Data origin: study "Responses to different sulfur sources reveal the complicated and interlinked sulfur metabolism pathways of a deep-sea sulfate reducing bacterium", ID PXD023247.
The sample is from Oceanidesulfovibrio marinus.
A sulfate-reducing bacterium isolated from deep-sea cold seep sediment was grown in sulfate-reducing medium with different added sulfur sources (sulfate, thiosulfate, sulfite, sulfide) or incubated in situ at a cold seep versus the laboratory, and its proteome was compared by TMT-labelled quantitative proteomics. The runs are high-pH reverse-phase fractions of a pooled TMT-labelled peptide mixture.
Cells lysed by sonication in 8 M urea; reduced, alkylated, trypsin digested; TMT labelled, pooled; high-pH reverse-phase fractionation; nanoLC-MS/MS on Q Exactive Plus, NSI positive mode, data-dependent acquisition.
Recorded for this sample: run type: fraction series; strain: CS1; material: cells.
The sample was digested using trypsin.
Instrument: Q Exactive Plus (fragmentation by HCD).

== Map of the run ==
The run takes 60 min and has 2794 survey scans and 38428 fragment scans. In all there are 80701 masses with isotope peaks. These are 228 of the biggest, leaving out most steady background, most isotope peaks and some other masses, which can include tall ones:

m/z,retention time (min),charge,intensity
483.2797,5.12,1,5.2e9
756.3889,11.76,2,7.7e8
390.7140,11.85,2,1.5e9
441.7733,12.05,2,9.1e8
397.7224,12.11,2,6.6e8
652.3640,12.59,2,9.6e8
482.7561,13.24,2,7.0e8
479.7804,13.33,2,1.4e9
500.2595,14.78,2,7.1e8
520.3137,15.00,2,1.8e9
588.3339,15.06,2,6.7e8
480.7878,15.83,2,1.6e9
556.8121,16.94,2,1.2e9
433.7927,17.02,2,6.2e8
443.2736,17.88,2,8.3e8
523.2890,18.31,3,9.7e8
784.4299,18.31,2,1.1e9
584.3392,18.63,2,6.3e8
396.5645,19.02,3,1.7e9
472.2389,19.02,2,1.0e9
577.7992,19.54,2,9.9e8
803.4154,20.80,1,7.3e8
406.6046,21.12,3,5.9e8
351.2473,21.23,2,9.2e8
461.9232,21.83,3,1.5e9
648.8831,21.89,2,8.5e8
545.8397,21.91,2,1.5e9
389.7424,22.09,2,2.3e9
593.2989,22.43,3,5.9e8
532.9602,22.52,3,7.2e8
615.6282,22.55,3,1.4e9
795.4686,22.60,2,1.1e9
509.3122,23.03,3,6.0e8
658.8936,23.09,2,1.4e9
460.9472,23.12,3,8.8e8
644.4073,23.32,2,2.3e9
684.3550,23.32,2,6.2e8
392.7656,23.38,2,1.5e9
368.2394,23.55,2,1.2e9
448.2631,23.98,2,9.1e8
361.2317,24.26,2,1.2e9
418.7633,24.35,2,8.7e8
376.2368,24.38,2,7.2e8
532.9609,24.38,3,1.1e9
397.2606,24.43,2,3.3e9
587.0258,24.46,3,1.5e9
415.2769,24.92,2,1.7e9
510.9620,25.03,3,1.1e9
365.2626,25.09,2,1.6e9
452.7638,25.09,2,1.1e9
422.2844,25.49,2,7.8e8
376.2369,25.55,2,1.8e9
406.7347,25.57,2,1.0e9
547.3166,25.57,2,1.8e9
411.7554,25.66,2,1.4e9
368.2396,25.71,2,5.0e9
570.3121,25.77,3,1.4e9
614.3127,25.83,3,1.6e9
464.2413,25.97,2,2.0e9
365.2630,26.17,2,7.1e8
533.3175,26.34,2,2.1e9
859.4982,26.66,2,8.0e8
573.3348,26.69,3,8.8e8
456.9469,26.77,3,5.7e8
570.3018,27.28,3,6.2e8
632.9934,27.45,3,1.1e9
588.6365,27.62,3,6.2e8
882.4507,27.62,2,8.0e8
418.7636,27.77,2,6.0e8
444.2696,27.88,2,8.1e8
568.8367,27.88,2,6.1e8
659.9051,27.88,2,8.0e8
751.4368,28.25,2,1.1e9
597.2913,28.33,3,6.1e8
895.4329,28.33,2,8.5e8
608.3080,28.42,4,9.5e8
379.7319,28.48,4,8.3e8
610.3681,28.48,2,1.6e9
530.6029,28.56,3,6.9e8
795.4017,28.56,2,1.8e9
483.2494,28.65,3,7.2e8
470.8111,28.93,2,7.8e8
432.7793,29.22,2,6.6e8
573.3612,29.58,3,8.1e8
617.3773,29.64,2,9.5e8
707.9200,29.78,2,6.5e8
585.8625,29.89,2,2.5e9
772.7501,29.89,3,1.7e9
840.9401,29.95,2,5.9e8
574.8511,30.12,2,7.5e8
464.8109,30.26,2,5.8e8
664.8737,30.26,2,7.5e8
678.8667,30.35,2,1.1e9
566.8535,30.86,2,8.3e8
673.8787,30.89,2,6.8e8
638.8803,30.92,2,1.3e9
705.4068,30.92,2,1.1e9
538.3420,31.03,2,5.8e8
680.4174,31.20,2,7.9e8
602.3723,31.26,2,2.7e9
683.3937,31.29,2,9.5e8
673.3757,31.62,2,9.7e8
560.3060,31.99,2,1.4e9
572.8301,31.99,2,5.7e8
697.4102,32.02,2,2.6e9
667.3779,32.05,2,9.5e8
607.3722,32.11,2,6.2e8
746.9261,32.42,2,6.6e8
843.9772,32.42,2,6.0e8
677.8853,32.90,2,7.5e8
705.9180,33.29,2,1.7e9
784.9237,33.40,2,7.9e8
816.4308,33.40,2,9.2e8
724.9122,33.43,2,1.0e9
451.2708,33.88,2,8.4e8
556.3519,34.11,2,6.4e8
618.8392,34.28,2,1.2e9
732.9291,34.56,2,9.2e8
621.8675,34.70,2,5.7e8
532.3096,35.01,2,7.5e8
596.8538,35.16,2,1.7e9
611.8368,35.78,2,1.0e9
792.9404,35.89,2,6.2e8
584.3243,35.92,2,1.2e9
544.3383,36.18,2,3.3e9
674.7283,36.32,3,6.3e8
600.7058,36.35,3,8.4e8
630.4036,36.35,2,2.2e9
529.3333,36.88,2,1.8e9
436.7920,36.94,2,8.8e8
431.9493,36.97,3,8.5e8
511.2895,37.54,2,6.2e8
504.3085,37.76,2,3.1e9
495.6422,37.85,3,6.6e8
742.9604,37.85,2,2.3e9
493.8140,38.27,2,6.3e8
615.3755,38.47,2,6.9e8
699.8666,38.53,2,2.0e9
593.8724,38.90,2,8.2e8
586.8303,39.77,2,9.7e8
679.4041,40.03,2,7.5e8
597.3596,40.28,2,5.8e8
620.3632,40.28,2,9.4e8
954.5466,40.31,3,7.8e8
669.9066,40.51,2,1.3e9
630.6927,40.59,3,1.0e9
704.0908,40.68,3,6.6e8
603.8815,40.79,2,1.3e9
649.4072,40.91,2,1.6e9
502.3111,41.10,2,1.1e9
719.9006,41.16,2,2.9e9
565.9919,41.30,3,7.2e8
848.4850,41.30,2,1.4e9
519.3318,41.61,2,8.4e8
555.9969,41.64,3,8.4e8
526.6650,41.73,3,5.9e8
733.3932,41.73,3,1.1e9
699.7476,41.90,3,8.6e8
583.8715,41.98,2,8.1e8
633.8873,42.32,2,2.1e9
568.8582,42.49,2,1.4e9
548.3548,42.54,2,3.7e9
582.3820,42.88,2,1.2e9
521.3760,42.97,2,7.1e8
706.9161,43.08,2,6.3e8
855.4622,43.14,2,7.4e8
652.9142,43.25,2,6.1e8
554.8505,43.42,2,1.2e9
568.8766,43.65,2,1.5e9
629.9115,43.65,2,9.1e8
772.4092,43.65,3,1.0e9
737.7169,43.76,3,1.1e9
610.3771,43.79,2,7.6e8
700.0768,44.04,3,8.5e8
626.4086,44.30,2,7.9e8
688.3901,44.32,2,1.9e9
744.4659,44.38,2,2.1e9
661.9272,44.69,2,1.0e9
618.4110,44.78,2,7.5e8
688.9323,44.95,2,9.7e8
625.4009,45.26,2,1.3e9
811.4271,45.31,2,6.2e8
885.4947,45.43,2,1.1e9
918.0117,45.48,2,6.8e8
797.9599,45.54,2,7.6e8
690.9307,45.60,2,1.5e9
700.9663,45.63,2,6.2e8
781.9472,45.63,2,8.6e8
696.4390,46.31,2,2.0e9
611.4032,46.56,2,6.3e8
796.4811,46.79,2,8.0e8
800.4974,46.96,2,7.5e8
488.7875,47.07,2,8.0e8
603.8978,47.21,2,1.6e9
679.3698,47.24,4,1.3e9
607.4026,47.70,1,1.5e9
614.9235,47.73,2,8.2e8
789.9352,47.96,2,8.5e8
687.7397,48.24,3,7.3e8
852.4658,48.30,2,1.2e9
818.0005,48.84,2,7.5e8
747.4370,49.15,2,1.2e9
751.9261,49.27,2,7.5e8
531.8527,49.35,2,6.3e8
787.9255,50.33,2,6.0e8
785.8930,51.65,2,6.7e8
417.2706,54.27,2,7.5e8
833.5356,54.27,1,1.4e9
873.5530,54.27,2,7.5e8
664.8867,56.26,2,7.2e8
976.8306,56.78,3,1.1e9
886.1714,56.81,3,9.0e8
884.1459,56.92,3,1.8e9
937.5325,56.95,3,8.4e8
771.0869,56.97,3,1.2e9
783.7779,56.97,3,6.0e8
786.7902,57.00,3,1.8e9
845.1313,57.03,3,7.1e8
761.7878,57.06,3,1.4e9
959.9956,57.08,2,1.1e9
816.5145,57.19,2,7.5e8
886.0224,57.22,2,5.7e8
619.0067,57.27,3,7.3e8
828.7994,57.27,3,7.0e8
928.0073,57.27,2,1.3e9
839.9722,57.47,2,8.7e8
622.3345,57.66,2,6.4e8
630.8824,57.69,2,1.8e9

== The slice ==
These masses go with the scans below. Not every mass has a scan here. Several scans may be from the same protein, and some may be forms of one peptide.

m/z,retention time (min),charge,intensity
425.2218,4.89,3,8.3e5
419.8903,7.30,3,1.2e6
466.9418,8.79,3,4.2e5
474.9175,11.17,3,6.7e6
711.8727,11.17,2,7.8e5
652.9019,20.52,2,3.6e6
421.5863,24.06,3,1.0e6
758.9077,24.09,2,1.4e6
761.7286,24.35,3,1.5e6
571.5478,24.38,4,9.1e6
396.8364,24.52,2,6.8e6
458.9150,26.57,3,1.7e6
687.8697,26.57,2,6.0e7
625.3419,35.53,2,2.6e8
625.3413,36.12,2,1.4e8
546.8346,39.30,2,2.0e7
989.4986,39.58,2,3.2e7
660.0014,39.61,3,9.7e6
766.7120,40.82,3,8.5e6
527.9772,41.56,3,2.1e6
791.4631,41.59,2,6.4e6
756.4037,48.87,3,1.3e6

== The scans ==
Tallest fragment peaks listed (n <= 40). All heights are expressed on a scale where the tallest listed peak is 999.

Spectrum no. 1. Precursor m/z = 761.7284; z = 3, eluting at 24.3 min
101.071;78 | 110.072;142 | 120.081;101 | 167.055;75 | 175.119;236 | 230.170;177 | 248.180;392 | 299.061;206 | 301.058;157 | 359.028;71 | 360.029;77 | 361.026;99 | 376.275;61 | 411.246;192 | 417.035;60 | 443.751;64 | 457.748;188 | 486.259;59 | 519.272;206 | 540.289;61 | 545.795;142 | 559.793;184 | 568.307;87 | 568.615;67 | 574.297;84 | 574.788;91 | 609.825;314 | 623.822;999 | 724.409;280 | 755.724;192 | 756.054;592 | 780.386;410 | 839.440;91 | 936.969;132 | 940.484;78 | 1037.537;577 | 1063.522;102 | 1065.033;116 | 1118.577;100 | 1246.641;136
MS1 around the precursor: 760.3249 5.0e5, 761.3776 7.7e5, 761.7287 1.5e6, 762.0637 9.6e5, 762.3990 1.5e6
Explained peaks:
175.119	y1
411.246	y3
540.289	y4
724.409	y6
839.440	y7
940.484	y8
1037.537	y9
519.272	y9²⁺
457.748	b6²⁺
486.259	b7²⁺
1118.577	b8
559.793	b8²⁺
1246.641	b9
623.822	b9²⁺
780.386	b12²⁺
936.969	b15²⁺
574.297	y10-H2O²⁺
574.788	y10-NH3²⁺
755.724	prec-H2O³⁺
756.054	prec-NH3³⁺
101.071	imm(Q)
110.072	imm(H)
120.081	imm(F)
230.170	cleaved tag
Proposed sequence: [TMT6plex]-SRPSQEGFQPTDLAEHVR
Reliability: very strong, 99%
Protein: histidine kinase (E8L03_10945, A0ABX6NIA2)

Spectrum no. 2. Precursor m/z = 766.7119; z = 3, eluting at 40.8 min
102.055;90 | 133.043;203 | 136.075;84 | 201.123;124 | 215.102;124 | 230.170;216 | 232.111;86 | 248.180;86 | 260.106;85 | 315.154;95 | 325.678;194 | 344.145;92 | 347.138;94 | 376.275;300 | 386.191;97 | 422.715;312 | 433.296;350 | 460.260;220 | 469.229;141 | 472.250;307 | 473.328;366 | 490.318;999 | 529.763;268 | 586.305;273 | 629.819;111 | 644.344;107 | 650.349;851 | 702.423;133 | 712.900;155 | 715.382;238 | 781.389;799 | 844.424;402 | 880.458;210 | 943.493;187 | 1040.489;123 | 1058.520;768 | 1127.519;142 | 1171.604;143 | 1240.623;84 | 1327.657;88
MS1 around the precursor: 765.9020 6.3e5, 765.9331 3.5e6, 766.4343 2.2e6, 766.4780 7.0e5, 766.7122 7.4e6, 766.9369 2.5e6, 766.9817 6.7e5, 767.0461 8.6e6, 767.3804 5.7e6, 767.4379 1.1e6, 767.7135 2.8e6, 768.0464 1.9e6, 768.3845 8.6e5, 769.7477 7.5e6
Explained peaks:
376.275	y1
433.296	y2
490.318	y3
650.349	y4
325.678	y4²⁺
781.389	y5
880.458	y6
1040.489	y7
1127.519	y8
460.260	b2
644.344	b4
715.382	b5
844.424	b6
943.493	b7
1058.520	b8
1171.604	b9
201.123	internal IS
215.102	internal VD
232.111	internal C[Carbamidomethyl]V-CO
260.106	internal C[Carbamidomethyl]V
344.145	internal EVD
347.138	internal SC[Carbamidomethyl]V
102.055	imm(E)
133.043	imm(C(cam))
230.170	cleaved tag
Proposed sequence: [TMT6plex]-TEPSAEVDISC[Carbamidomethyl]VMC[Carbamidomethyl]GGK[TMT6plex]
Reliability: very strong, 99%
Protein: Phenylalanine--tRNA ligase alpha subunit (pheS, A0ABX6NIE3)

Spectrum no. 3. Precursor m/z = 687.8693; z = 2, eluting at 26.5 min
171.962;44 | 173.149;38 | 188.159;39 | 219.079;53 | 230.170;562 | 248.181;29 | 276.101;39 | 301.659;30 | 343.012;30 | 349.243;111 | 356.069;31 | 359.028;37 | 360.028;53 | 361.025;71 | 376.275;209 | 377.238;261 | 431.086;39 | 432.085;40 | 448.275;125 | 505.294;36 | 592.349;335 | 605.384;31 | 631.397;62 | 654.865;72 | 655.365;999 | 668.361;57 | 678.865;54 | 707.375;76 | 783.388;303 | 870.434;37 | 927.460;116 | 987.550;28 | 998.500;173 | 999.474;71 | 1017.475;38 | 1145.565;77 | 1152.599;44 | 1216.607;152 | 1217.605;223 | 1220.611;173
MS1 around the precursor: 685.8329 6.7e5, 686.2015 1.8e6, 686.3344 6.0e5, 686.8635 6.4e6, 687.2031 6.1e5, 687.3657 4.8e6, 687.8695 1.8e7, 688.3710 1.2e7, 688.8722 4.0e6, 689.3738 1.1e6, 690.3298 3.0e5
Explained peaks:
376.275	y1
592.349	y3
707.375	y4
927.460	y6
998.500	y7
377.238	b1
448.275	b2
505.294	b3
668.361	b4
783.388	b5
349.243	a1
678.865	prec-H2O²⁺
230.170	cleaved tag
Proposed sequence: [TMT6plex]-FAGYDSEK[TMT6plex]
Reliability: very strong, 99%
Protein: Phenylalanine--tRNA ligase alpha subunit (pheS, A0ABX6NIE3)

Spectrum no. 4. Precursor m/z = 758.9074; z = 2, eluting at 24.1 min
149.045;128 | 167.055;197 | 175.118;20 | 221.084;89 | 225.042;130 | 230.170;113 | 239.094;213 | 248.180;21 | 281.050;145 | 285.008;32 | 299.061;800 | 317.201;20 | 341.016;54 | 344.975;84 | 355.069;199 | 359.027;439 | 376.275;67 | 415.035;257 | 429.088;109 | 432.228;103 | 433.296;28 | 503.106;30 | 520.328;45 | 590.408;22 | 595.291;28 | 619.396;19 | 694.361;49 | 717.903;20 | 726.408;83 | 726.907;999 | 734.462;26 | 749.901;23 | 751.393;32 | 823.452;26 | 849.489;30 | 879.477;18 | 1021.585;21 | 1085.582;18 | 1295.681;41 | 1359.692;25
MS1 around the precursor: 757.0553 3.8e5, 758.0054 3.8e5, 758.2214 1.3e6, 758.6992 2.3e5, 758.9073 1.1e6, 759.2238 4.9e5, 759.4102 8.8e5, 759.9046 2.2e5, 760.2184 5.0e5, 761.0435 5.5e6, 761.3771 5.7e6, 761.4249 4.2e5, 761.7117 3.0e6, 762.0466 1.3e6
Explained peaks:
376.275	y1
433.296	y2
520.328	y3
619.396	y4
823.452	y6
1085.582	y8
317.201	b1
432.228	b2
595.291	b3
694.361	b4
1021.585	y8-CH4SO
726.907	prec-CH4SO²⁺
749.901	prec-H2O²⁺
230.170	cleaved tag
Proposed sequence: [TMT6plex]-SDYVGM[Oxidation]VSGK[TMT6plex]
Reliability: strong, 90%
Protein: Flavin reductase family protein (DQK91_03870, A0A6P1ZL31)

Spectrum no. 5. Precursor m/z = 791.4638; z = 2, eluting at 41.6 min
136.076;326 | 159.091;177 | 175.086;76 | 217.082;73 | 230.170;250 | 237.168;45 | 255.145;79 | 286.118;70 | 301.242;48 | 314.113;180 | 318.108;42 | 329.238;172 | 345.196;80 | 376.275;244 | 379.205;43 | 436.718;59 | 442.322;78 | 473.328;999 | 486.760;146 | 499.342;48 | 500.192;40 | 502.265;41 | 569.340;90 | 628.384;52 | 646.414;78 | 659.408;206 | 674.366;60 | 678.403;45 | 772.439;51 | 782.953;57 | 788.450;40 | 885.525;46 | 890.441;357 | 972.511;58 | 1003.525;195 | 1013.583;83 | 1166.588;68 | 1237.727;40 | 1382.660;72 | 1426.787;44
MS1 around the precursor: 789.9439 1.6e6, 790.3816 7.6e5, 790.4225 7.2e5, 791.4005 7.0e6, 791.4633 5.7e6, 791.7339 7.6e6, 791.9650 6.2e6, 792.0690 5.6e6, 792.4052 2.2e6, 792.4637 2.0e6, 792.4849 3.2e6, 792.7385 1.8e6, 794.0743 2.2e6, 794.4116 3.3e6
Explained peaks:
569.340	y5
1237.727	y11
345.196	b1
772.439	b5
885.525	b6
1013.583	b7
255.145	y2-NH3
782.953	prec-NH3²⁺
230.170	cleaved tag
Proposed sequence: [TMT6plex]-DTVNLLQPSLPR
Reliability: strong, 90%
Protein: histidine kinase (E8L03_10945, A0ABX6NIA2)

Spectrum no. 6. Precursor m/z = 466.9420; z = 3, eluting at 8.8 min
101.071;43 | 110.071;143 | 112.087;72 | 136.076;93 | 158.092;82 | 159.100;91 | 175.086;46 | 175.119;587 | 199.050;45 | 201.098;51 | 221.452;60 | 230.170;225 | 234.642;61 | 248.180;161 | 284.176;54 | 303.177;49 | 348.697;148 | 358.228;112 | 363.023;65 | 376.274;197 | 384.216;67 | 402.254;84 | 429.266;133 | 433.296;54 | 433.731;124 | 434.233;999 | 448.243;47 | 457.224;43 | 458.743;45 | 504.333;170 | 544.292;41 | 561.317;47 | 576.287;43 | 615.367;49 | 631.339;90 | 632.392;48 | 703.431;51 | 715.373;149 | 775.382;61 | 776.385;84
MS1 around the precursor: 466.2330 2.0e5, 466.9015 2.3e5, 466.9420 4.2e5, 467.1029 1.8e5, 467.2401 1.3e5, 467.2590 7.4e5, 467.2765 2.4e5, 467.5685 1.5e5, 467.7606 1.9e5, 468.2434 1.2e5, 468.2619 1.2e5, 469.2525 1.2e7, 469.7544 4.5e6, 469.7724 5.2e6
Explained peaks:
376.274	y1
504.333	y2
632.392	y3
703.431	y4
234.642	b2²⁺
284.176	b3²⁺
348.697	b4²⁺
384.216	b5²⁺
448.243	b6²⁺
615.367	y3-NH3
101.071	imm(Q)
110.071	imm(H)
230.170	cleaved tag
Proposed sequence: [TMT6plex]-THVEAQQK[TMT6plex]
Reliability: very strong, 99%
Protein: ATP synthase subunit a (atpB, A0ABX6NL76)

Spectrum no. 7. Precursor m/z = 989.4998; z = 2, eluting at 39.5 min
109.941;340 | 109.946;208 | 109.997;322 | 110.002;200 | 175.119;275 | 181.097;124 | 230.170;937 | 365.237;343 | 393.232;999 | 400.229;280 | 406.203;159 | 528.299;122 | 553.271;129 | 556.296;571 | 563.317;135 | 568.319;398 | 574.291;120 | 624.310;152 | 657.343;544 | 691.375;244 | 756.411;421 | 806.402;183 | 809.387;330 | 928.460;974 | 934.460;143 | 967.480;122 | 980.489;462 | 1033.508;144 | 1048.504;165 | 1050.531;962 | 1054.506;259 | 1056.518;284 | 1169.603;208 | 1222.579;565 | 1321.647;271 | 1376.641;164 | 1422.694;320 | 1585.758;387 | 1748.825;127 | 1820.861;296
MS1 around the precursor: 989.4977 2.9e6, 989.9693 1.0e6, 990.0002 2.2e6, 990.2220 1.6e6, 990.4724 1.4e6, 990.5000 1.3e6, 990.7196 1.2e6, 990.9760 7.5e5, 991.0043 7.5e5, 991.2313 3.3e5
Explained peaks:
175.119	y1
406.203	y4
553.271	y5
624.310	y6
809.387	y8
1050.531	y10
1222.579	y12
1321.647	y13
1422.694	y14
1585.758	y15
393.232	b1
556.296	b2
657.343	b3
756.411	b4
928.460	b6
1056.518	b7
1169.603	b8
1033.508	y10-NH3
365.237	a1
528.299	a2
980.489	prec-H2O²⁺
230.170	cleaved tag
Proposed sequence: [TMT6plex]-YYTVGDQIGQAFSSGR
Reliability: very strong, 99%
Protein: Flavin reductase family protein (DQK91_03870, A0A6P1ZL31)

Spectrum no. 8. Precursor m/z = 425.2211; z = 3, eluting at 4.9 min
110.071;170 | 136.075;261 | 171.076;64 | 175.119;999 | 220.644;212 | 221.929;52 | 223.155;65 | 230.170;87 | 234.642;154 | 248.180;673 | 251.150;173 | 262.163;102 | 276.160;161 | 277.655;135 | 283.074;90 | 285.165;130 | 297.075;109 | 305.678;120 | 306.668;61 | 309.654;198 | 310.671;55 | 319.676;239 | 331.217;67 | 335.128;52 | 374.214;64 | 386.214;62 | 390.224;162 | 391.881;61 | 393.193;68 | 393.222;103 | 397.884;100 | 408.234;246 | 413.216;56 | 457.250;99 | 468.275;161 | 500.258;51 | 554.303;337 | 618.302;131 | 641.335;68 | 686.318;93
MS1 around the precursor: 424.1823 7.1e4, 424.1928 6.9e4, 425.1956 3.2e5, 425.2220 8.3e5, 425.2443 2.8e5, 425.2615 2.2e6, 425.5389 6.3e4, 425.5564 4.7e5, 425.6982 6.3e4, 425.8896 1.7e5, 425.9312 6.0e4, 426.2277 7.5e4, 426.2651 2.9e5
Explained peaks:
175.119	y1
374.214	y3
618.302	y5
309.654	y5²⁺
331.217	b1
468.275	b2
234.642	b2²⁺
285.165	b3²⁺
457.250	y4-CH4SO
554.303	y5-CH4SO
277.655	y5-CH4SO²⁺
641.335	y6-CH4SO
276.160	b3-H2O²⁺
319.676	b4-H2O²⁺
110.071	imm(H)
230.170	cleaved tag
Proposed sequence: [TMT6plex]-THTSPM[Oxidation]QAR
Reliability: very strong, 99%
Protein: Phenylalanine--tRNA ligase alpha subunit (pheS, A0ABX6NIE3)

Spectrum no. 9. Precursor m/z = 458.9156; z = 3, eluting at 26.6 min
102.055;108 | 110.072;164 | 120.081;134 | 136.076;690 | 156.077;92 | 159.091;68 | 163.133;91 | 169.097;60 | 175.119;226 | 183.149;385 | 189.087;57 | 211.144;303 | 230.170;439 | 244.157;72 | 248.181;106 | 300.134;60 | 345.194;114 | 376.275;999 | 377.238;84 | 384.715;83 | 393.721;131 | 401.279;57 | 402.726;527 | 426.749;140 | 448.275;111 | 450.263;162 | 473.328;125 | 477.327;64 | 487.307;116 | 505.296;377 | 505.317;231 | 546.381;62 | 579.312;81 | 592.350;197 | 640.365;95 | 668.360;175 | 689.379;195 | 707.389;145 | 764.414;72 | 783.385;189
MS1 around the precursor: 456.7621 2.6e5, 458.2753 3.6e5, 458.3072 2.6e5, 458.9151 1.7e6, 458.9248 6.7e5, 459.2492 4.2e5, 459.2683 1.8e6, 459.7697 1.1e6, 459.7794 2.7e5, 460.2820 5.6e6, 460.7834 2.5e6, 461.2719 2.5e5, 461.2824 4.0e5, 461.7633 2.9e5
Same neutral mass as scan 3, at another charge and at about the same time. The peaks in common include that scan's b1, b2, b3, b4, b5, y1 and y3.
Explained peaks:
376.275	y1
505.317	y2
592.350	y3
377.238	b1
448.275	b2
505.296	b3
668.360	b4
783.385	b5
487.307	y2-H2O
244.157	y2-H2O²⁺
640.365	a4
102.055	imm(E)
120.081	imm(F)
136.076	imm(Y)
230.170	cleaved tag
Proposed sequence: [TMT6plex]-FAGYDSEK[TMT6plex]
Reliability: very strong, 99%
Protein: Phenylalanine--tRNA ligase alpha subunit (pheS, A0ABX6NIE3)

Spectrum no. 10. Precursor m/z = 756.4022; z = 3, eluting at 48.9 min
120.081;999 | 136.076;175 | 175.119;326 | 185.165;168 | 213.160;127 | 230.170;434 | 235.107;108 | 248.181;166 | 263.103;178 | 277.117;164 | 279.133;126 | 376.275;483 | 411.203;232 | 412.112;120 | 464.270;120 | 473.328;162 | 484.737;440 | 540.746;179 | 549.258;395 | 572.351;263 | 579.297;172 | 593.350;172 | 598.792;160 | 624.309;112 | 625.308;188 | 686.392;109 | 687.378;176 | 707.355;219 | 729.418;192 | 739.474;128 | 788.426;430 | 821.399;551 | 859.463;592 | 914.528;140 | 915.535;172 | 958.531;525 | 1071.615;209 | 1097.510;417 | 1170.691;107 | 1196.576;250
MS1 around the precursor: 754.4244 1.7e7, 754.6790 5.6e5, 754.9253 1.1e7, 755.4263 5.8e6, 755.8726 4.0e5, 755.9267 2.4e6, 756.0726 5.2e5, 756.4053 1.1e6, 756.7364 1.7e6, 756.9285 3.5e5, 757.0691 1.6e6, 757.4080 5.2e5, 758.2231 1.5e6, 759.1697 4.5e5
Explained peaks:
175.119	y1
572.351	y5
687.378	y6
788.426	y7
859.463	y8
958.531	y9
1071.615	y10
1170.691	y11
464.270	b2
579.297	b3
707.355	b4
821.399	b5
1097.510	b7
1196.576	b8
185.165	internal VI-CO
213.160	internal VI
277.117	internal FE
120.081	imm(F)
136.076	imm(Y)
230.170	cleaved tag
Proposed sequence: [TMT6plex]-YADQNFEVIVATDNLAVR
Reliability: very strong, 99%
Protein: histidine kinase (E8L03_10945, A0ABX6NIA2)

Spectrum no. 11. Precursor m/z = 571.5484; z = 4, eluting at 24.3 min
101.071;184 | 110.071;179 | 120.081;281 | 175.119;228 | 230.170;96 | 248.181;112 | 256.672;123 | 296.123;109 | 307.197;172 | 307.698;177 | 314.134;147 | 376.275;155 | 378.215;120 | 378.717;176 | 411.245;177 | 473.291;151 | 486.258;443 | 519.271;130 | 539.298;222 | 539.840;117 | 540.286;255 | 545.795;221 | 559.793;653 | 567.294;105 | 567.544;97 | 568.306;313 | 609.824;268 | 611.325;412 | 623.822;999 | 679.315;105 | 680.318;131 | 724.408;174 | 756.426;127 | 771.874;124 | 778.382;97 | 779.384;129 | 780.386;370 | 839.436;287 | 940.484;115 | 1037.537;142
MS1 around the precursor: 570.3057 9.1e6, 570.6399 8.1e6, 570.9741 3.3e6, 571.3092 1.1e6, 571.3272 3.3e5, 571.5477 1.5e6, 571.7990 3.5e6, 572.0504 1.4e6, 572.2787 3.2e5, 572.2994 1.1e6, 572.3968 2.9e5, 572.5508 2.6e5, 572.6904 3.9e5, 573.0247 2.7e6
Same neutral mass as scan 1, in a different charge state and at about the same time. Recurring here: scan 1's y1, y3, y4, y6, y7, y8, y9 and y9²⁺.
Explained peaks:
175.119	y1
411.245	y3
540.286	y4
611.325	y5
724.408	y6
839.436	y7
940.484	y8
1037.537	y9
519.271	y9²⁺
486.258	b7²⁺
559.793	b8²⁺
623.822	b9²⁺
780.386	b12²⁺
771.874	b12-NH3²⁺
567.294	prec-NH3⁴⁺
296.123	internal PTD-H2O
314.134	internal PTD
101.071	imm(Q)
110.071	imm(H)
120.081	imm(F)
230.170	cleaved tag
567.544	prec-NH3⁴⁺ 13C
Proposed sequence: [TMT6plex]-SRPSQEGFQPTDLAEHVR
Reliability: very strong, 99%
Protein: histidine kinase (E8L03_10945, A0ABX6NIA2)

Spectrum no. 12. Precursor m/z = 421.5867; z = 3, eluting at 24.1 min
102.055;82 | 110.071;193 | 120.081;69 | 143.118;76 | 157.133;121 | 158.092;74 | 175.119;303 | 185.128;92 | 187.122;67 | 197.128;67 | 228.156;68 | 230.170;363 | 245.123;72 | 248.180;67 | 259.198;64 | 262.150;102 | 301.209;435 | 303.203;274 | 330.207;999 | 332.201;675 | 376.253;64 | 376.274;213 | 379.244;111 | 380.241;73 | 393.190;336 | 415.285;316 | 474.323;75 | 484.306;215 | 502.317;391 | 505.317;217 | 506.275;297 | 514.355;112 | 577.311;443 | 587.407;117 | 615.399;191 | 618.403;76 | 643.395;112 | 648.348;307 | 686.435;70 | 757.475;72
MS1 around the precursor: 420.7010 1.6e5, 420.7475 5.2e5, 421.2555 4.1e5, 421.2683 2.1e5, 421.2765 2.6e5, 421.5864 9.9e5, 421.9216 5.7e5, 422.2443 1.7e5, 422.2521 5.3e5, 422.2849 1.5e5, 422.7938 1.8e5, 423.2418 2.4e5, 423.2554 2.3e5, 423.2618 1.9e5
Explained peaks:
175.119	y1
262.150	y2
393.190	y3
506.275	y4
577.311	y5
648.348	y6
415.285	b2
502.317	b3
615.399	b4
686.435	b5
757.475	b6
379.244	b6²⁺
158.092	y1-NH3
245.123	y2-NH3
484.306	b3-H2O
474.323	a3
587.407	a4
157.133	internal LA-CO
185.128	internal LA
230.170	cleaved tag
Proposed sequence: K[TMT6plex]GSLAAIMSR
Reliability: very strong, 99%
Protein: Phenylalanine--tRNA ligase alpha subunit (pheS, A0ABX6NIE3)

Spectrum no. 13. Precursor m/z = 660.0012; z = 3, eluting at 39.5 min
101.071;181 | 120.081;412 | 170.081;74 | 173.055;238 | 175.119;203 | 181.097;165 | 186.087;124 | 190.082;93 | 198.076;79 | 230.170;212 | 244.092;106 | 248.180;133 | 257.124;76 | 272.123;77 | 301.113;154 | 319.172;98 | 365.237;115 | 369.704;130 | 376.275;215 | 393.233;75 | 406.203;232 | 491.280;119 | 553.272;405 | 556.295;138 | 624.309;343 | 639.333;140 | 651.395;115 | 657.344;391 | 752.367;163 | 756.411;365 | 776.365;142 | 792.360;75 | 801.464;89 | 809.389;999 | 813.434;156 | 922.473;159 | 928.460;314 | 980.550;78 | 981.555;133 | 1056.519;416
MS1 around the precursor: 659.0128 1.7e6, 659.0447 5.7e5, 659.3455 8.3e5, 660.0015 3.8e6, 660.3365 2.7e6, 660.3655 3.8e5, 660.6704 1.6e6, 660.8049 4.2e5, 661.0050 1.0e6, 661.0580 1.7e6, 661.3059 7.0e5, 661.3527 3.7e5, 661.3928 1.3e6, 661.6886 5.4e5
Same neutral mass as scan 7, in a different charge state and at about the same time. The peaks in common include that scan's b4, b6, b7, y1, y4, y5, y6 and y8.
Explained peaks:
175.119	y1
319.172	y3
406.203	y4
553.272	y5
624.309	y6
752.367	y7
809.389	y8
922.473	y9
393.233	b1
556.295	b2
657.344	b3
756.411	b4
813.434	b5
928.460	b6
1056.519	b7
792.360	y8-NH3
639.333	b3-H2O
365.237	a1
173.055	internal GD
186.087	internal GQ
244.092	internal DQ
257.124	internal GQA
272.123	internal VGD
301.113	internal GDQ
101.071	imm(Q)
120.081	imm(F)
230.170	cleaved tag
Proposed sequence: [TMT6plex]-YYTVGDQIGQAFSSGR
Reliability: very strong, 99%
Protein: Flavin reductase family protein (DQK91_03870, A0A6P1ZL31)

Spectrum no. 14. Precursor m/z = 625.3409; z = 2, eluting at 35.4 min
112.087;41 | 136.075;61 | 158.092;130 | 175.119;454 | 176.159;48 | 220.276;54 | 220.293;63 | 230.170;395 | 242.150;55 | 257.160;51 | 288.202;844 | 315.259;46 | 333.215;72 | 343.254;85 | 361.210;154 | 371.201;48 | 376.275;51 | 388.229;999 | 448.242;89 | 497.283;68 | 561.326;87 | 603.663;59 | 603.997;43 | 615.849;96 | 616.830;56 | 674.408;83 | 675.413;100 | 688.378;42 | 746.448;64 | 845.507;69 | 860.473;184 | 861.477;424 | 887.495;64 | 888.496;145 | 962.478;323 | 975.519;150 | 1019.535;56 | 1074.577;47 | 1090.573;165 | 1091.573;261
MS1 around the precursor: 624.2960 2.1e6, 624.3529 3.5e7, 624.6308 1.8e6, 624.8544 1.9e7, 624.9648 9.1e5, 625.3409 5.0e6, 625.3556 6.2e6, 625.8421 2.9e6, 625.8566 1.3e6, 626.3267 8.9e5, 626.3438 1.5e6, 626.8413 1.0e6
Explained peaks:
175.119	y1
288.202	y2
343.254	b1
962.478	b6
158.092	y1-NH3
315.259	a1
616.830	prec-NH3²⁺
112.087	imm(R-NH3)
230.170	cleaved tag
Proposed sequence: [TMT6plex]-LNFENDLR
Reliability: weak, 45%
Protein: Phenylalanine--tRNA ligase alpha subunit (pheS, A0ABX6NIE3), if the peptide is right
Another precursor seems to contribute: [TMT6plex]-MSILADGGVR [z=2] - y4 388.229, b2 448.242, b3 561.326, b4 674.408, b6 860.473, y9 887.495

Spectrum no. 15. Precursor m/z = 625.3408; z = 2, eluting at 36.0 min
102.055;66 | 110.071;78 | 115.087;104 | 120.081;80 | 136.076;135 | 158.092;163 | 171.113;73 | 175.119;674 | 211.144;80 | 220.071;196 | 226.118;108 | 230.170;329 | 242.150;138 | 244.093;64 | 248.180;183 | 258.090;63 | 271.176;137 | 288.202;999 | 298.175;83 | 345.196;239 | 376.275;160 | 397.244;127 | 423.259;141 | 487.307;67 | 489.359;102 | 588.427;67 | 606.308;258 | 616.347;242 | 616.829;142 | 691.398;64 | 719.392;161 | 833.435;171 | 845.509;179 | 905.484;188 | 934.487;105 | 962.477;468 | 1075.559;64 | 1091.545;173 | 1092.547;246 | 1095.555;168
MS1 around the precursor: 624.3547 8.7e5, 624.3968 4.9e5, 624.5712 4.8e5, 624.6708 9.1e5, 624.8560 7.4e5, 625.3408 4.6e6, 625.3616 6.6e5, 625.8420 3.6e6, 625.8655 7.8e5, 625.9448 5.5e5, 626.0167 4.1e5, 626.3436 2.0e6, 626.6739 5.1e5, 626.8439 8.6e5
Explained peaks:
175.119	y1
288.202	y2
905.484	y7
345.196	b1
606.308	b3
719.392	b4
833.435	b5
962.477	b6
1075.559	b7
158.092	y1-NH3
271.176	y2-NH3
691.398	a4
934.487	a6
616.829	prec-NH3²⁺
244.093	internal NE
102.055	imm(E)
120.081	imm(F)
230.170	cleaved tag
Proposed sequence: [TMT6plex]-DFNINELR
Reliability: very strong, 99%
Protein: Amino acid ABC transporter ATP-binding protein (DQK91_12570, A0A6P1ZG54)

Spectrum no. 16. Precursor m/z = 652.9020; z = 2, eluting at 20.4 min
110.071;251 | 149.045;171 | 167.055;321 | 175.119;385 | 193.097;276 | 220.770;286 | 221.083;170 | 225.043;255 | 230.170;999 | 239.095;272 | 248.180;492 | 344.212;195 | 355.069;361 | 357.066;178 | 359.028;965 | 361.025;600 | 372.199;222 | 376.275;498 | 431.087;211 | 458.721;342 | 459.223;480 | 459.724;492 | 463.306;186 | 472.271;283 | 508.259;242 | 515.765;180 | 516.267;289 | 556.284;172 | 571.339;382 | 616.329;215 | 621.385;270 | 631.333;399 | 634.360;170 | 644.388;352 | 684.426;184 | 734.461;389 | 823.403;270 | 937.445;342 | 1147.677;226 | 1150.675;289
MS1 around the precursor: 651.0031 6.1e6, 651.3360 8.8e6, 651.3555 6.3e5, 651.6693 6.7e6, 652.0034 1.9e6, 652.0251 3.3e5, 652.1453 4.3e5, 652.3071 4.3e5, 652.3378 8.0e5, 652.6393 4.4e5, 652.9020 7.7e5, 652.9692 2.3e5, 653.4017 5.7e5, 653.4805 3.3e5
Explained peaks:
376.275	y1
463.306	y2
734.461	y5
344.212	b1
472.271	b2
571.339	b3
684.426	b4
644.388	prec-NH3²⁺
230.170	cleaved tag
Proposed sequence: [TMT6plex]-NQVISASK[TMT6plex]
Reliability: very strong, 99%
Protein: histidine kinase (E8L03_10945, A0ABX6NIA2)

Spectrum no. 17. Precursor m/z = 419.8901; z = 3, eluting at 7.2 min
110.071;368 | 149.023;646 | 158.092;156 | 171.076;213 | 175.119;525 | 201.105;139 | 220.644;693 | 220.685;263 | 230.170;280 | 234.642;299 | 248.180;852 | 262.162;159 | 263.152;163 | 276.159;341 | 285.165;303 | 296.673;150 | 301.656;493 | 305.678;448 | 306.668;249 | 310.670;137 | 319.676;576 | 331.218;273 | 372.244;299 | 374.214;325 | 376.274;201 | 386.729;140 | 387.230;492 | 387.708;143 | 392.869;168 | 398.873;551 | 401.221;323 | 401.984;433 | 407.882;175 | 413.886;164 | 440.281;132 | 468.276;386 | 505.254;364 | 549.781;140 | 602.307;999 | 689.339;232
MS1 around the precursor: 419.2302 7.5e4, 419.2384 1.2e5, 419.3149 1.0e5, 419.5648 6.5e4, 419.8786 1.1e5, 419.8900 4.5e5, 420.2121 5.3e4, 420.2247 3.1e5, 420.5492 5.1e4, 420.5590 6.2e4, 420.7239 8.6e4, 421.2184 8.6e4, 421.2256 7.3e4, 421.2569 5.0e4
Relative to scan 8, this peptide measures about 15.99 Da lighter. The peaks in common include that scan's b1, b2, b2²⁺, b3²⁺, y1 and y3. Moved by the same mass, divided by the ion's charge: scan 8's y5 to 602.307, y5²⁺ to 301.656.
Explained peaks:
175.119	y1
374.214	y3
505.254	y4
602.307	y5
301.656	y5²⁺
689.339	y6
331.218	b1
468.276	b2
234.642	b2²⁺
285.165	b3²⁺
158.092	y1-NH3
276.159	b3-H2O²⁺
319.676	b4-H2O²⁺
440.281	a2
413.886	prec-H2O³⁺
110.071	imm(H)
230.170	cleaved tag
Proposed sequence: [TMT6plex]-THTSPMQAR
Reliability: very strong, 99%
Protein: Phenylalanine--tRNA ligase alpha subunit (pheS, A0ABX6NIE3)

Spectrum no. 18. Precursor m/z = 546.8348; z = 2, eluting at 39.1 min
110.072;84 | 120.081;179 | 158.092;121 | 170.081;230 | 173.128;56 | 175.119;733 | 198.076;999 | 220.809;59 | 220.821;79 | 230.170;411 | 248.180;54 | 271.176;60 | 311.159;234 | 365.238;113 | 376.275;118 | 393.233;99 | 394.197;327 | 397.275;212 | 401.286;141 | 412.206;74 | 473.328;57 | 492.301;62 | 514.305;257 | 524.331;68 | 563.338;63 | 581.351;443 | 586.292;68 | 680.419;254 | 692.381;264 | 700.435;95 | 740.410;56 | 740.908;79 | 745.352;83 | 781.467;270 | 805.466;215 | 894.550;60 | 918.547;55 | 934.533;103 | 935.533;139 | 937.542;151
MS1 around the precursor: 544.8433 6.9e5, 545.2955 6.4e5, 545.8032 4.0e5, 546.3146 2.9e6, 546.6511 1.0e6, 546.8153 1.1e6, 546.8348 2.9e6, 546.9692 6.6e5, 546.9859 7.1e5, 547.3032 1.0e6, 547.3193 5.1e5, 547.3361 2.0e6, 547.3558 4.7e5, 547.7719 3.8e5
Explained peaks:
175.119	y1
401.286	y3
700.435	y6
393.233	b1
492.301	b2
563.338	b3
692.381	b4
805.466	b5
918.547	b6
158.092	y1-NH3
271.176	y2-NH3
365.238	a1
230.170	cleaved tag
Proposed sequence: [TMT6plex]-YVAELLR
Reliability: very strong, 99%
Protein: histidine kinase (E8L03_10945, A0ABX6NIA2)

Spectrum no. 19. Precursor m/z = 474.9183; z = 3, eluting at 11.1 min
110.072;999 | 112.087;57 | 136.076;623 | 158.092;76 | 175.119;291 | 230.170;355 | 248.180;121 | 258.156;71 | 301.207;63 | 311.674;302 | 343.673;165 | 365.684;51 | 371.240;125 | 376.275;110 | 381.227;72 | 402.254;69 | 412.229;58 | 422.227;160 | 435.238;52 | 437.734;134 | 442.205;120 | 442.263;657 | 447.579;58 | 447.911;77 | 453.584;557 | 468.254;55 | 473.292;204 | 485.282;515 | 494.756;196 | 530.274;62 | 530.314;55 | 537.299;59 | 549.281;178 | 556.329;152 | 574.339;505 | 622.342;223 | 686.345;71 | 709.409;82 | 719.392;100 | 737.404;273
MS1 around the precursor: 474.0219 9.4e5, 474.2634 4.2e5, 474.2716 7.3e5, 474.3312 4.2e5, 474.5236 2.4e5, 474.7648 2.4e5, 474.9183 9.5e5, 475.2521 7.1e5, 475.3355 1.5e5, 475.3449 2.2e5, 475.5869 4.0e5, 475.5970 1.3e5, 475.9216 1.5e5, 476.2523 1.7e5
Explained peaks:
175.119	y1
435.238	y3
549.281	y4
686.345	y5
343.673	y5²⁺
301.207	b1
402.254	b2
473.292	b3
574.339	b4
737.404	b5
437.734	b6²⁺
494.756	b7²⁺
158.092	y1-NH3
258.156	y2-CH4SO
371.240	y3-CH4SO
485.282	y4-CH4SO
622.342	y5-CH4SO
311.674	y5-CH4SO²⁺
556.329	b4-H2O
719.392	b5-H2O
709.409	a5
453.584	prec-CH4SO³⁺
110.072	imm(H)
112.087	imm(R-NH3)
136.076	imm(Y)
230.170	cleaved tag
Proposed sequence: [TMT6plex]-ATATYHNIM[Oxidation]R
Reliability: very strong, 99%
Protein: Flavin reductase family protein (DQK91_03870, A0A6P1ZL31)

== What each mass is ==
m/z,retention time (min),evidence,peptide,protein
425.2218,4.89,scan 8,[TMT6plex]-THTSPM[Oxidation]QAR,pheS
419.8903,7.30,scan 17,[TMT6plex]-THTSPMQAR,pheS
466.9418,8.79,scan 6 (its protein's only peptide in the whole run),[TMT6plex]-THVEAQQK[TMT6plex],atpB (rests on one peptide)
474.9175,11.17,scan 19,[TMT6plex]-ATATYHNIM[Oxidation]R,Flavin reductase family protein (A0A6P1ZL31)
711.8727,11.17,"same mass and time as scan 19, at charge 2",[TMT6plex]-ATATYHNIM[Oxidation]R,Flavin reductase family protein (A0A6P1ZL31)
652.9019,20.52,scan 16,[TMT6plex]-NQVISASK[TMT6plex],histidine kinase (A0ABX6NIA2)
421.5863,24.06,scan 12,K[TMT6plex]GSLAAIMSR,pheS
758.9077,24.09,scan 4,[TMT6plex]-SDYVGM[Oxidation]VSGK[TMT6plex],Flavin reductase family protein (A0A6P1ZL31)
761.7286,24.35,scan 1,[TMT6plex]-SRPSQEGFQPTDLAEHVR,histidine kinase (A0ABX6NIA2)
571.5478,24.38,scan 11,[TMT6plex]-SRPSQEGFQPTDLAEHVR,histidine kinase (A0ABX6NIA2)
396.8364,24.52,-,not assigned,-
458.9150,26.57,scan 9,[TMT6plex]-FAGYDSEK[TMT6plex],pheS
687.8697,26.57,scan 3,[TMT6plex]-FAGYDSEK[TMT6plex],pheS
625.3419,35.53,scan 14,[TMT6plex]-LNFENDLR (only a guess),"pheS, if the peptide is right"
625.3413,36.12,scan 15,[TMT6plex]-DFNINELR,Amino acid ABC transporter ATP-binding protein (A0A6P1ZG54)
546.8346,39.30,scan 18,[TMT6plex]-YVAELLR,histidine kinase (A0ABX6NIA2)
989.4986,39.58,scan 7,[TMT6plex]-YYTVGDQIGQAFSSGR,Flavin reductase family protein (A0A6P1ZL31)
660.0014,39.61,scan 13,[TMT6plex]-YYTVGDQIGQAFSSGR,Flavin reductase family protein (A0A6P1ZL31)
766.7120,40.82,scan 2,[TMT6plex]-TEPSAEVDISC[Carbamidomethyl]VMC[Carbamidomethyl]GGK[TMT6plex],pheS
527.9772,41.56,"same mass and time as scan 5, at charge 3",[TMT6plex]-DTVNLLQPSLPR,histidine kinase (A0ABX6NIA2)
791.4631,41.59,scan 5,[TMT6plex]-DTVNLLQPSLPR,histidine kinase (A0ABX6NIA2)
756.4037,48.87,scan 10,[TMT6plex]-YADQNFEVIVATDNLAVR,histidine kinase (A0ABX6NIA2)

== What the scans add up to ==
- Scans 1, 5, 10, 11, 16 and 18: 5 peptides of histidine kinase (E8L03_10945, A0ABX6NIA2). These scans cover residues 98-115, 189-196, 289-295 and 579-608 of its 885 residues.
- Scans 2, 3, 8, 9, 12 and 17: 4 peptides of Phenylalanine--tRNA ligase alpha subunit (pheS, A0ABX6NIE3). These scans cover residues 41-50, 172-180, 255-271 and 303-310 of its 348 residues. Scan 14 may belong here too.
- Scans 4, 7, 13 and 19: 3 peptides of Flavin reductase family protein (DQK91_03870, A0A6P1ZL31). These scans cover residues 52-61, 78-87 and 169-184 of its 191 residues.